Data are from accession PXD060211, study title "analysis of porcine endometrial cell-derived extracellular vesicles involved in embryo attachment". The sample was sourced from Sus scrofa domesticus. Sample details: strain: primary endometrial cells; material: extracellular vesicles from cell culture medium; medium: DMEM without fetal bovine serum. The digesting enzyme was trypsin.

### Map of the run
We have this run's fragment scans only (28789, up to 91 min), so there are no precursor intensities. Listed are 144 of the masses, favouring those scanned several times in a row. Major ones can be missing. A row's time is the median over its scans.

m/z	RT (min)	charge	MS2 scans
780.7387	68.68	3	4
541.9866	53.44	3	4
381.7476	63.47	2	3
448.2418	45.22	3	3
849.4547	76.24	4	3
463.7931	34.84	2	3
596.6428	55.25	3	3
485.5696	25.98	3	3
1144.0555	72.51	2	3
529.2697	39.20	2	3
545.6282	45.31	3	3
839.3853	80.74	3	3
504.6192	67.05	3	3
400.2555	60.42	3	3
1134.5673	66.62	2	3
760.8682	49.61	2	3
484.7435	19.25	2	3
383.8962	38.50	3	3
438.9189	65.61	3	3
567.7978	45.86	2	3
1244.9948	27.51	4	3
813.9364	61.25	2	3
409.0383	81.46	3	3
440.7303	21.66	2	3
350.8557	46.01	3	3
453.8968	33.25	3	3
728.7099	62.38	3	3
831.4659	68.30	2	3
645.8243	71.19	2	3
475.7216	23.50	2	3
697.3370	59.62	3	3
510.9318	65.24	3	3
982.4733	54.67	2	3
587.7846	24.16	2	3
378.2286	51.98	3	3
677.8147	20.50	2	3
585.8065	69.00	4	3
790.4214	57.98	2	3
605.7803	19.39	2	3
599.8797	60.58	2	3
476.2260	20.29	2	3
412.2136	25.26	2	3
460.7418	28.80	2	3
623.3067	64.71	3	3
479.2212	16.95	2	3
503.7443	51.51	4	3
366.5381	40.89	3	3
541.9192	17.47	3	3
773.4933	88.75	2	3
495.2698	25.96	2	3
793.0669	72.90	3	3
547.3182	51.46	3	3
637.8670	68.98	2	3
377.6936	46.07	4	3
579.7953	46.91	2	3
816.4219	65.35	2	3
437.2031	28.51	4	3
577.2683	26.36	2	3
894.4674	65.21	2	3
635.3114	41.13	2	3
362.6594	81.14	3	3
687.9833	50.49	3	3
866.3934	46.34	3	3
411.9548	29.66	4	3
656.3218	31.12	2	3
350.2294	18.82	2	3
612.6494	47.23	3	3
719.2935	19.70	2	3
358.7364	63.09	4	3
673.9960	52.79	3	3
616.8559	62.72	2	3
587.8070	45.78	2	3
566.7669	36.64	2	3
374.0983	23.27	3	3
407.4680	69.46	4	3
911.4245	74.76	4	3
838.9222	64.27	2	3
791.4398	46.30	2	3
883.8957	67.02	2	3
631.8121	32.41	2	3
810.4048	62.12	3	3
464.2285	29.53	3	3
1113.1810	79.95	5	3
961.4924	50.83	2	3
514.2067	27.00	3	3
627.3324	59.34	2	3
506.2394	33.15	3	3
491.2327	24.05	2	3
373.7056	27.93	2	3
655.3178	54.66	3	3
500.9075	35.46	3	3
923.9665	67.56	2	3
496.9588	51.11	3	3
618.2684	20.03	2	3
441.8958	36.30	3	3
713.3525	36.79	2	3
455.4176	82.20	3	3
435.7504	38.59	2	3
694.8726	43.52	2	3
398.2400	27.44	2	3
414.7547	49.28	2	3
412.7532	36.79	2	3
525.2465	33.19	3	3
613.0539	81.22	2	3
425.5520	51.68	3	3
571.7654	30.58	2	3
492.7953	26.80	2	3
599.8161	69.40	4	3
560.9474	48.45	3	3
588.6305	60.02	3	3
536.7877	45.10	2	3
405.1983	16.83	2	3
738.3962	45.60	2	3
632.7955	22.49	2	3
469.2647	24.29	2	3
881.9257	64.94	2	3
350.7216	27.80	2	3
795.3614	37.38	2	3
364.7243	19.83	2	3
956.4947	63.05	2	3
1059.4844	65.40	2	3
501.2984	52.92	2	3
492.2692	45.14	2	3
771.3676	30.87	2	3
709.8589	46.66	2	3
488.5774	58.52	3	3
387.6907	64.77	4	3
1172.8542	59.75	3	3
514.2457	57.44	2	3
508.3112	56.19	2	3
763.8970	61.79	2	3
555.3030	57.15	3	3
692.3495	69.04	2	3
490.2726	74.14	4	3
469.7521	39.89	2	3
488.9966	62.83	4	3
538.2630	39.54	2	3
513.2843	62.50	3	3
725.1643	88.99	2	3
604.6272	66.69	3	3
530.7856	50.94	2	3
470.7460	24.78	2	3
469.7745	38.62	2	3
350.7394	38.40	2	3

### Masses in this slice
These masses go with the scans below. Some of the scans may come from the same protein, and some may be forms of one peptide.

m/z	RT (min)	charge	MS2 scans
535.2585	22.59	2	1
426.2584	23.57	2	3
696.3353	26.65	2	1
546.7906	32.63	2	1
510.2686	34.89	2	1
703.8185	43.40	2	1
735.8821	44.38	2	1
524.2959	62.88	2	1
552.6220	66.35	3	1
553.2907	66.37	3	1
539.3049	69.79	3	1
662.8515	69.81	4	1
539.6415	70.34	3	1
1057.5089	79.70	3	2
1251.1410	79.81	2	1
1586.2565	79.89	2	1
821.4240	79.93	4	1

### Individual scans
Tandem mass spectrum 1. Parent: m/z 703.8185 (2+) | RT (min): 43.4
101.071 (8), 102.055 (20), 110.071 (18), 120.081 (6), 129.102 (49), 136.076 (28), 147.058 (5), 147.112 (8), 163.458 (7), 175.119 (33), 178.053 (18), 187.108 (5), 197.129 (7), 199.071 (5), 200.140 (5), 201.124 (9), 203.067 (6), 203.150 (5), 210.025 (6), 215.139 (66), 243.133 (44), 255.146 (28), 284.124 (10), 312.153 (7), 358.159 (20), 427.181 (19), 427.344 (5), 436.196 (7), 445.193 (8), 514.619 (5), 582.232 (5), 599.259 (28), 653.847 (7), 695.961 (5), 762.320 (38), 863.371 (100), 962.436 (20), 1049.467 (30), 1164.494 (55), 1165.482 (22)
Annotation:
102.06 imm E
136.08 imm Y
175.12 y1+
187.11 internal SV
201.12 internal VT
203.07 internal DS
215.14 a2+
243.13 b2+
358.16 b3+
427.18 b4-H2O+
436.20 y3+
445.19 b4+
582.23 y4-NH3+
599.26 y4+
762.32 y5+
863.37 y6+
962.44 y7+
1049.47 y8+
1164.49 y9+
Rank 1: LEDSVTYYC[+71.0371]SR
Estimated probability: 90%

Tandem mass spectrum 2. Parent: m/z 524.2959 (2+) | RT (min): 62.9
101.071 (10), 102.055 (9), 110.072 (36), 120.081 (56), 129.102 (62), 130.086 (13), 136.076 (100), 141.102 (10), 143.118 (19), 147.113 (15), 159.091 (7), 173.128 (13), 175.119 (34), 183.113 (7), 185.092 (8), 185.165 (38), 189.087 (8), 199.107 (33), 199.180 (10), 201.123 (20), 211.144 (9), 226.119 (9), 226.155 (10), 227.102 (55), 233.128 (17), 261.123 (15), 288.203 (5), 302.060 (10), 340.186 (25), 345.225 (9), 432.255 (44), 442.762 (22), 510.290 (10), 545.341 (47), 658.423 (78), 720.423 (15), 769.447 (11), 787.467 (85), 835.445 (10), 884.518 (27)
Annotation:
102.06 imm E
136.08 imm Y
173.13 internal LS-CO
175.12 y1+
183.11 internal LS-H2O
199.11 internal PE-CO
201.12 internal LS
227.10 internal PE
233.13 a2+
261.12 b2+
288.20 y2+
340.19 internal PEL
345.23 y3+
432.26 y4+
442.76 y8++
545.34 y5+
658.42 y6+
787.47 y7+
884.52 y8+
Rank 1: YPELLSGIR
Estimated probability: 99%

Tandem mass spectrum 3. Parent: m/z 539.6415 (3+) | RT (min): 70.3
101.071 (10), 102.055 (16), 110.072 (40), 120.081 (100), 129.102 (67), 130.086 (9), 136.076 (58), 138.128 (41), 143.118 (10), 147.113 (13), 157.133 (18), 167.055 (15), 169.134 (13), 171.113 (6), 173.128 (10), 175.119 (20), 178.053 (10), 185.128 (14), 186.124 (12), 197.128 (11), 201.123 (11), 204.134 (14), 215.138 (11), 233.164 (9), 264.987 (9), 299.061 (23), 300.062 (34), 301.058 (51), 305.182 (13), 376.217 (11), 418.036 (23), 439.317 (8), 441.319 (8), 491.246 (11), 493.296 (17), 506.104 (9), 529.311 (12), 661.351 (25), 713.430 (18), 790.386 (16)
Annotation:
102.06 imm E
120.08 imm F
129.10 y1-H2O+
130.09 y1-NH3+
147.11 y1+
186.12 b2+
204.13 y2+
305.18 y3+
376.22 y4+
491.25 y5+
529.31 b5+
661.35 y7+
713.43 b7+
790.39 y8+
Rank 1: GKFPVIAIEGLDATGK picked at isotope +1
Estimated probability: 99%

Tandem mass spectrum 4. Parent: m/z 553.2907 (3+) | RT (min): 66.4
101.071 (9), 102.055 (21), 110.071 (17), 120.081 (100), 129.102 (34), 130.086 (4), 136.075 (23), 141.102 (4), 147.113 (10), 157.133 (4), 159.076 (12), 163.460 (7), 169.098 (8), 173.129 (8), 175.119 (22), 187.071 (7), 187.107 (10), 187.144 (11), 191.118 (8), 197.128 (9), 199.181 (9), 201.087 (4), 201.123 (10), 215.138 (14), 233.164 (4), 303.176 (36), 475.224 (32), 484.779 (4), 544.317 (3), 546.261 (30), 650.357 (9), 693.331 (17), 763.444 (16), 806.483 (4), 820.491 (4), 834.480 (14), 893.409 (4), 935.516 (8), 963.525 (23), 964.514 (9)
Annotation:
102.06 imm E
120.08 imm F
141.10 internal AP-CO
159.08 a2+
169.10 internal AP
175.12 y1+
187.07 b2+
201.09 internal AE
303.18 y3+
475.22 y5+
546.26 y6+
650.36 b6+
693.33 y7+
763.44 b7+
806.48 a8+
834.48 b8+
893.41 y9+
963.53 b9+
Rank 1: DAPRPLLAEFAGDAGR picked at isotope +2
Estimated probability: 99%

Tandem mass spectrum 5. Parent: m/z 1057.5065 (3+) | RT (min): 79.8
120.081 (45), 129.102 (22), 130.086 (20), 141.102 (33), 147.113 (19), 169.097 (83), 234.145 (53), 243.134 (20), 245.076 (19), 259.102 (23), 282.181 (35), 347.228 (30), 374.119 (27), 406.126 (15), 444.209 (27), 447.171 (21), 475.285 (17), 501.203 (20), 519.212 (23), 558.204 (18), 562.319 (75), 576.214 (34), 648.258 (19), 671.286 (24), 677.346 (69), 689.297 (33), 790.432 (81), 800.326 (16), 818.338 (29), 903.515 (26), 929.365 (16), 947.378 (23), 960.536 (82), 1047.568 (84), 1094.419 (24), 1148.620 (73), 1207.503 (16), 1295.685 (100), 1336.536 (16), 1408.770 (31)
Annotation:
120.08 imm F
129.10 y1-H2O+
130.09 y1-NH3+
141.10 internal PA-CO
147.11 y1+
169.10 internal PA
234.15 y2+
243.13 internal EL
245.08 internal DE
259.10 internal SGN
282.18 internal PAI
347.23 y3+
374.12 internal DEE
406.13 internal EEM[+15.9949]
444.21 internal IDSQ
447.17 b4+
475.29 y4+
519.21 internal LEEM[+15.9949]
558.20 b5-H2O+
562.32 y5+
576.21 b5+
671.29 b6-H2O+
677.35 y6+
689.30 b6+
790.43 y7+
800.33 b7-H2O+
818.34 b7+
903.52 y8+
929.37 b8-H2O+
947.38 b8+
960.54 y9+
1047.57 y10+
1094.42 b9+
1148.62 y11+
1207.50 b10+
1295.69 y12+
1336.54 b11+
1408.77 y13+
Rank 1: TTDEELEEM[+15.9949]LESGNPAIFTSGIIDSQISK
Estimated probability: 99%

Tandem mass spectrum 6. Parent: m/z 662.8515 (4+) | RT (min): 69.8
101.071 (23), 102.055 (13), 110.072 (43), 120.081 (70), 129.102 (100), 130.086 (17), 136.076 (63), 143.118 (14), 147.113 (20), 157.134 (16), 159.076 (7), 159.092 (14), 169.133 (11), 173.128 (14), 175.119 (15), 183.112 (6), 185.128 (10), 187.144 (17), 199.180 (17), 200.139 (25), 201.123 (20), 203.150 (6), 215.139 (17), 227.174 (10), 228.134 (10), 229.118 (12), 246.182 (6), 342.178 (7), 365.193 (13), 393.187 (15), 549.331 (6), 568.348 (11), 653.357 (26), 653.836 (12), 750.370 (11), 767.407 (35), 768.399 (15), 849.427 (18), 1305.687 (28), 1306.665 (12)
Annotation:
101.07 imm Q
102.06 imm E
110.07 imm H
120.08 imm F
129.10 y1-H2O+
130.09 y1-NH3+
147.11 y1+
246.18 y2+
342.18 internal PPF
393.19 internal PGTH
653.36 b6+
750.37 y6+
767.41 b7+
849.43 y15++
1305.69 y11+
Rank 1: KPADLQNLAPGTHPPFITFNNEVK
Estimated probability: 90%

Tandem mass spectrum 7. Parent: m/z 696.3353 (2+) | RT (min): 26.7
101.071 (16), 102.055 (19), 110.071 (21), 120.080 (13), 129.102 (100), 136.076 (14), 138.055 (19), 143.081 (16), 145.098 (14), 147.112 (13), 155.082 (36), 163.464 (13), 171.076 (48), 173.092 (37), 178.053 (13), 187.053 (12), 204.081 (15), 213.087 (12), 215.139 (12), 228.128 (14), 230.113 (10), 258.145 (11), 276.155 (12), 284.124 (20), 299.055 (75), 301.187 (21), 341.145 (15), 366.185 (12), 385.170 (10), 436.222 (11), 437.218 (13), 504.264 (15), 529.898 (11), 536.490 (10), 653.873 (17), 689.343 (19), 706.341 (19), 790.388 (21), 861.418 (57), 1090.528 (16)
Annotation:
101.07 imm Q
102.06 imm E
129.10 y1-H2O+
145.10 a2+
147.11 y1+
155.08 b2-H2O+
173.09 b2+
258.15 y2-H2O+
276.16 y2+
284.12 b3-H2O+
385.17 b4-H2O+
504.26 y4+
689.34 y6+
790.39 y7+
861.42 y8+
1090.53 y10+
Rank 1: ATETQATNALDEK
Estimated probability: 99%

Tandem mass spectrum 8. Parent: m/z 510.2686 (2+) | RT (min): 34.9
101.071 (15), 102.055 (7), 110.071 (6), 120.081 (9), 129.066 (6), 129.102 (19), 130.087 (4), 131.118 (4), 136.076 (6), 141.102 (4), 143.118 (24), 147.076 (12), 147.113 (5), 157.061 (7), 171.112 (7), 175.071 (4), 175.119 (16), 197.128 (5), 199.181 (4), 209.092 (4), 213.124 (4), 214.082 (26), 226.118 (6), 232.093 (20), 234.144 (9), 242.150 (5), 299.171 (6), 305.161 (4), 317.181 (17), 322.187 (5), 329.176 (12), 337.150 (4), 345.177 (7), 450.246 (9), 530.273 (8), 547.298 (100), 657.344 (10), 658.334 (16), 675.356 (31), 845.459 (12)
Annotation:
101.07 imm Q
120.08 imm F
129.07 internal GA
143.12 internal GI-CO
147.08 a2+
157.06 b2-H2O+
171.11 internal GI
175.07 b2+
175.12 y1+
214.08 b3-H2O+
226.12 internal QP
232.09 b3+
242.15 internal IQ
299.17 internal GIQ
305.16 y2-NH3+
317.18 a4+
322.19 y2+
345.18 b4+
450.25 y4+
530.27 y5-NH3+
547.30 y5+
658.33 y6-NH3+
675.36 y6+
845.46 y8+
Rank 1: SSGIQPGAFR
Estimated probability: 99%

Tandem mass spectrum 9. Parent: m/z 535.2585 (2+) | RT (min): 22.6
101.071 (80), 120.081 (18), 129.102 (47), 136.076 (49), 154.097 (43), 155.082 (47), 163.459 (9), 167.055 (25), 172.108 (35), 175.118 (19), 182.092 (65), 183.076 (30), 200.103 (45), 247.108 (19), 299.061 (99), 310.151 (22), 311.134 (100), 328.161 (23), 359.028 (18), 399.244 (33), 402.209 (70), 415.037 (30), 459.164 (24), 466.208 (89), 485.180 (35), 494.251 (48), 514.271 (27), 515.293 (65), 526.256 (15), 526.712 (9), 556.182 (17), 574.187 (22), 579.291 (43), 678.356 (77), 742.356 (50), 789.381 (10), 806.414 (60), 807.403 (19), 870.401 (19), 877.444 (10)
Annotation:
101.07 a1+
136.08 imm Y
172.11 a2+
175.12 y1+
182.09 b2-H2O+
183.08 b2-NH3+
200.10 b2+
310.15 b3-H2O+
311.13 b3-NH3+
328.16 b3+
402.21 y4-CH4SO+
466.21 y4+
515.29 y5-CH4SO+
526.26 precursor-H2O++
579.29 y5+
678.36 y6-CH4SO+
742.36 y6+
806.41 y7-CH4SO+
Rank 1: QAQYLGM[+15.9949]SR
Estimated probability: 99%

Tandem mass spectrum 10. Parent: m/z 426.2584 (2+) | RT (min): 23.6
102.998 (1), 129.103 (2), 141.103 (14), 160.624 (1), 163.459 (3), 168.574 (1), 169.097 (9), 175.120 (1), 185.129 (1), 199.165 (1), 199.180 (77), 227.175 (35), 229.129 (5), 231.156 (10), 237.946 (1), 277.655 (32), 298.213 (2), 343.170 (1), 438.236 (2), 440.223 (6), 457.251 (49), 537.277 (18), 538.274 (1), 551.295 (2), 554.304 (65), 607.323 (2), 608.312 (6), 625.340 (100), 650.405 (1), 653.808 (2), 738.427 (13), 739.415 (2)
Annotation:
141.10 internal AP-CO
169.10 internal AP
175.12 y1+
185.13 internal LA
199.18 a2+
227.18 b2+
229.13 y4++
277.66 y5++
298.21 b3+
440.22 y4-NH3+
457.25 y4+
537.28 y5-NH3+
554.30 y5+
608.31 y6-NH3+
625.34 y6+
738.43 y7+
Rank 1: LLAPGQPR
Estimated probability: 99%

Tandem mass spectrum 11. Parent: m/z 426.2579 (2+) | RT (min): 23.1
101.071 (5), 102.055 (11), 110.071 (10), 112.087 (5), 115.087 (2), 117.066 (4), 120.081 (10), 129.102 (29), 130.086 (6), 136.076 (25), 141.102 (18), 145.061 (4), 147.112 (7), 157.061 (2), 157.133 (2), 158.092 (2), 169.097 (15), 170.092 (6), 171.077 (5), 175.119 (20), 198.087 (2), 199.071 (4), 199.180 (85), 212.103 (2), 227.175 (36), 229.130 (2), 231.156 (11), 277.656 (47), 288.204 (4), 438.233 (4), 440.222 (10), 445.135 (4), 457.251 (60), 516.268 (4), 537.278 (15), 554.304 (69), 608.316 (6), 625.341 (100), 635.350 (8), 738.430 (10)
Same precursor as scan 10. Recurring here: that scan's b2+, y1+, y4+, y4++, y5+, y5++, y6+ and y7+.
Annotation:
101.07 imm Q
112.09 imm R-NH3
141.10 internal AP-CO
158.09 y1-NH3+
169.10 internal AP
175.12 y1+
199.18 a2+
227.18 b2+
229.13 y4++
277.66 y5++
440.22 y4-NH3+
457.25 y4+
537.28 y5-NH3+
554.30 y5+
608.32 y6-NH3+
625.34 y6+
738.43 y7+
Rank 1: LLAPGQPR
Estimated probability: 98%

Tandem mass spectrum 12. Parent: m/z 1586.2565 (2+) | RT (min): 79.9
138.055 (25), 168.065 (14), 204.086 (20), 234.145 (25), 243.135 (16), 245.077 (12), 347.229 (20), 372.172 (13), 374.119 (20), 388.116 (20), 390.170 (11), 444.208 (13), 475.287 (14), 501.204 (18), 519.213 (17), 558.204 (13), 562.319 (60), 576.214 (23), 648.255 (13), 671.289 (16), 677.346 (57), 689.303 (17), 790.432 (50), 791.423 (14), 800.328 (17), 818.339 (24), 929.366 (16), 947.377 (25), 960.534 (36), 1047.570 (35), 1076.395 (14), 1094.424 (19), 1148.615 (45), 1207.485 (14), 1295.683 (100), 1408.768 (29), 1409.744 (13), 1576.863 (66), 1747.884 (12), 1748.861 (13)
Annotation:
234.15 y2+
243.14 internal EL
245.08 internal DE
347.23 y3+
374.12 internal DEE
390.17 internal EM[+15.9949]L
444.21 internal IDSQ
475.29 y4+
519.21 internal LEEM[+15.9949]
558.20 b5-H2O+
562.32 y5+
576.21 b5+
671.29 b6-H2O+
677.35 y6+
689.30 b6+
790.43 y7+
800.33 b7-H2O+
818.34 b7+
929.37 b8-H2O+
947.38 b8+
960.53 y9+
1047.57 y10+
1094.42 b9+
1148.62 y11+
1295.68 y12+
1408.77 y13+
1576.86 y15+
Rank 1: TTDEELEEM[+15.9949]LESGNPAIFTSGIIDSQISK picked at isotope +1
Estimated probability: 95%

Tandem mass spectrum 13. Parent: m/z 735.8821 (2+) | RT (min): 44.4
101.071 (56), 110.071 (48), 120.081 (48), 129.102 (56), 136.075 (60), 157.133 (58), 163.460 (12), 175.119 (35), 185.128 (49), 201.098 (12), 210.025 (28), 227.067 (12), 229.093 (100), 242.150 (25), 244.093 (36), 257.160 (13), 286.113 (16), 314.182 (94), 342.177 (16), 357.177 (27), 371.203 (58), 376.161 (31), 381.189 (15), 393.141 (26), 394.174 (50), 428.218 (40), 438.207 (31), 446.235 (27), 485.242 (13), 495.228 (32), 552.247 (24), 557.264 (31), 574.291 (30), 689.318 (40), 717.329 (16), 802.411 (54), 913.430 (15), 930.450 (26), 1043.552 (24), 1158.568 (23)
Annotation:
101.07 imm Q
129.10 y1-H2O+
157.13 a2+
185.13 b2+
257.16 y2-H2O+
357.18 internal LQD
371.20 y3-H2O+
428.22 b4+
446.24 y4+
557.26 y5-NH3+
574.29 y5+
689.32 y6+
802.41 y7+
913.43 y8-NH3+
930.45 y8+
1043.55 y9+
1158.57 y10+
Rank 1: ALQDLQLDQGNQK
Estimated probability: 99%

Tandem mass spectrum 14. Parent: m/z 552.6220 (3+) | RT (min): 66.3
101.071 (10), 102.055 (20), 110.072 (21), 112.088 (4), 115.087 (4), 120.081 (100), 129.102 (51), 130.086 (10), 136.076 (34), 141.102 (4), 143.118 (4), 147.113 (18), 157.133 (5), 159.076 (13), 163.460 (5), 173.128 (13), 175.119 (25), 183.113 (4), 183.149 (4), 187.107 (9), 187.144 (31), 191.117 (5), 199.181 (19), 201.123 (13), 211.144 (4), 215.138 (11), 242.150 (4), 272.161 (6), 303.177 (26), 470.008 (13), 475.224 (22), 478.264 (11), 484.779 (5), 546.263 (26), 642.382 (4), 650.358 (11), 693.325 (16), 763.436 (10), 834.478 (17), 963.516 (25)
Annotation:
102.06 imm E
112.09 imm R-NH3
120.08 imm F
159.08 a2+
175.12 y1+
183.15 internal PL-CO
211.14 internal PL
303.18 y3+
475.22 y5+
546.26 y6+
650.36 b6+
693.33 y7+
763.44 b7+
834.48 b8+
963.52 b9+
Rank 1: DAPRPLLAEFAGDAGR
Estimated probability: 99%

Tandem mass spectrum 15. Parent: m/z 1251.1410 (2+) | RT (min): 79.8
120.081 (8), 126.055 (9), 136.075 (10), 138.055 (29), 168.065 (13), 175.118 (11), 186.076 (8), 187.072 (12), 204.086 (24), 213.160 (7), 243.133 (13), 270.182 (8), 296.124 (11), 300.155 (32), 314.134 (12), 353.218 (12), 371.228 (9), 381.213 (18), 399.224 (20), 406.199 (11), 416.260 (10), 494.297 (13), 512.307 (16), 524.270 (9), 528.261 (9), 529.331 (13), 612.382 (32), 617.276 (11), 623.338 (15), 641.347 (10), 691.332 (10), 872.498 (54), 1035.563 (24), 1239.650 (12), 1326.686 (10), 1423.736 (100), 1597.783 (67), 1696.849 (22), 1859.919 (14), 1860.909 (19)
Annotation:
120.08 imm F
136.08 imm Y
175.12 y1+
187.07 b2+
213.16 internal LV
243.13 internal LE
270.18 internal GLV
300.16 b3+
371.23 a4+
381.21 b4-H2O+
399.22 b4+
406.20 internal LEY
416.26 y3+
494.30 b5-H2O+
512.31 b5+
612.38 y5+
623.34 b6-H2O+
641.35 b6+
872.50 y7+
1035.56 y8+
1239.65 y10+
1326.69 y11+
1423.74 y12+
1597.78 y13+
1696.85 y14+
1859.92 y15+
1860.91 y15+ isotope
Rank 1: EGLVLEYVC[+71.0371]PSGFYPYPVQIR picked at isotope +1
Estimated probability: 90%

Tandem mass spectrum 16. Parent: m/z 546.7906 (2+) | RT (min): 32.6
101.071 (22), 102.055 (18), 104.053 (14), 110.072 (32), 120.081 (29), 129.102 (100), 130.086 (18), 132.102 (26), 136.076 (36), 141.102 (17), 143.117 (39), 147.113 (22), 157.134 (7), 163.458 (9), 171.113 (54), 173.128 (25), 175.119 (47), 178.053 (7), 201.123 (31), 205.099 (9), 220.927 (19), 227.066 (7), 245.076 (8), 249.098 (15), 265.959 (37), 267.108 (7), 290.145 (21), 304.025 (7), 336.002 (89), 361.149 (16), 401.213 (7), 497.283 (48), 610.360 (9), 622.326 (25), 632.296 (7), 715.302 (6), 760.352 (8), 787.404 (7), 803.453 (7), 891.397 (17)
Annotation: no ion series assigned
Rank 1: no confident match

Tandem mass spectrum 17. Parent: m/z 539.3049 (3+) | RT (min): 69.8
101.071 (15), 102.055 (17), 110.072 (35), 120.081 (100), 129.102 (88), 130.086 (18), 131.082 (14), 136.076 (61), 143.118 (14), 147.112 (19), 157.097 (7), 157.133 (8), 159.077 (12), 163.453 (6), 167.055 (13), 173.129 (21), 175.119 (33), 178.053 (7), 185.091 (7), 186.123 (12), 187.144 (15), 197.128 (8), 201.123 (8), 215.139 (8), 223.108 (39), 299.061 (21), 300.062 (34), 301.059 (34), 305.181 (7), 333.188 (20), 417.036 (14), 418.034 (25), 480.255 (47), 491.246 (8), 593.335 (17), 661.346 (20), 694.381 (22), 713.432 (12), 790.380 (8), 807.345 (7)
Annotation:
102.06 imm E
120.08 imm F
129.10 y1-H2O+
130.09 y1-NH3+
147.11 y1+
186.12 b2+
305.18 y3+
333.19 b3+
491.25 y5+
661.35 y7+
713.43 b7+
790.38 y8+
Rank 1: GKFPVIAIEGLDATGK
Estimated probability: 90%

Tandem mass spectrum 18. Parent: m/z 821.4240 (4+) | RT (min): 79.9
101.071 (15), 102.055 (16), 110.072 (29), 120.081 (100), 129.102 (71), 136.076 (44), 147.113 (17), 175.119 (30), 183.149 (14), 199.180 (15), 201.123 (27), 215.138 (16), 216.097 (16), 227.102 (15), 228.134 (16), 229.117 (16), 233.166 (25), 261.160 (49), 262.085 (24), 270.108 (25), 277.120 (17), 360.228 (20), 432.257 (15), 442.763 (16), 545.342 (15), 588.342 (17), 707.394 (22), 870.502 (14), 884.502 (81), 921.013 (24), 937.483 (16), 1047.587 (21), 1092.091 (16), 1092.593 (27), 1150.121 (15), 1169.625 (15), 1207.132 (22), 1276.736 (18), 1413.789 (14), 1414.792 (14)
Compared with scan 2, the neutral mass is about 2235.09 Da heavier. Shared peaks include that scan's y1+, y4+, y5+ and y8++.
Annotation:
102.06 imm E
110.07 imm H
136.08 imm Y
175.12 y1+
270.11 b3+
432.26 y4+
442.76 y8++
545.34 y5+
588.34 y10++
707.39 y12++
870.50 y15++
921.01 y16++
1047.59 y9+
1092.09 y20++
1092.59 y20++ isotope
1207.13 y22++
1276.74 y11+
1413.79 y12+
1414.79 y12+ isotope
Rank 1: DGPLNM[+15.9949]ILDDGGDLTNLVHTKYPELLSGIR
Estimated probability: 90%

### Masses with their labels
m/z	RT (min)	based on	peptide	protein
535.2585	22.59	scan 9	QAQYLGM[+15.9949]SR	AHCY
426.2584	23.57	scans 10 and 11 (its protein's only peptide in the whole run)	LLAPGQPR	Protein unc-93 homolog A (A0A8D0R3U6) (rests on one peptide)
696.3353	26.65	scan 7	ATETQATNALDEK	LZTFL1
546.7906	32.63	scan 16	unknown	-
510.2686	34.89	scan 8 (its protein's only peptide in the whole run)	SSGIQPGAFR	Opticin isoform X1 (A0A480TMV2) (rests on one peptide)
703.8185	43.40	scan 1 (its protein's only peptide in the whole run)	LEDSVTYYC[+71.0371]SR	CFB (rests on one peptide)
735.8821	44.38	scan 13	ALQDLQLDQGNQK	LZTFL1
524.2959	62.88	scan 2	YPELLSGIR	AHCY
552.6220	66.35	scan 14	DAPRPLLAEFAGDAGR	UMP-CMP kinase 2, mitochondrial (A0A8D0XZG1)
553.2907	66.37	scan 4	DAPRPLLAEFAGDAGR picked at isotope +2	UMP-CMP kinase 2, mitochondrial (A0A8D0XZG1)
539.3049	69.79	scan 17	GKFPVIAIEGLDATGK	UMP-CMP kinase 2, mitochondrial (A0A8D0XZG1)
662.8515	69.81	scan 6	KPADLQNLAPGTHPPFITFNNEVK	CLIC4
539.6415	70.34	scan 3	GKFPVIAIEGLDATGK picked at isotope +1	UMP-CMP kinase 2, mitochondrial (A0A8D0XZG1)
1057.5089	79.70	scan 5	TTDEELEEM[+15.9949]LESGNPAIFTSGIIDSQISK	STX3
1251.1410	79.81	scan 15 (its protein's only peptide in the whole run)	EGLVLEYVC[+71.0371]PSGFYPYPVQIR picked at isotope +1	CFB (rests on one peptide)
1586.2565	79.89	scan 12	TTDEELEEM[+15.9949]LESGNPAIFTSGIIDSQISK picked at isotope +1	STX3
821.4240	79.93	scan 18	DGPLNM[+15.9949]ILDDGGDLTNLVHTKYPELLSGIR	AHCY

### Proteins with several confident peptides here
- Scans 1 and 15: 2 peptides of Complement factor B (CFB, Q03710). These scans cover residues 54-74 and 183-193 of its 765 residues.
- Scans 2, 9 and 18: 3 peptides of Adenosylhomocysteinase (AHCY, Q710C4). These scans cover residues 122-151 and 413-421 of its 432 residues.
- Scans 3, 4, 14 and 17: 2 peptides of UMP-CMP kinase 2, mitochondrial (A0A8D0XZG1). These scans cover residues 154-169 and 250-265 of its 449 residues.
- Scans 7 and 13: 2 peptides of Leucine zipper transcription factor-like protein 1 (LZTFL1, A0A8D0M0G1). These scans cover residues 191-203 and 209-221 of its 320 residues.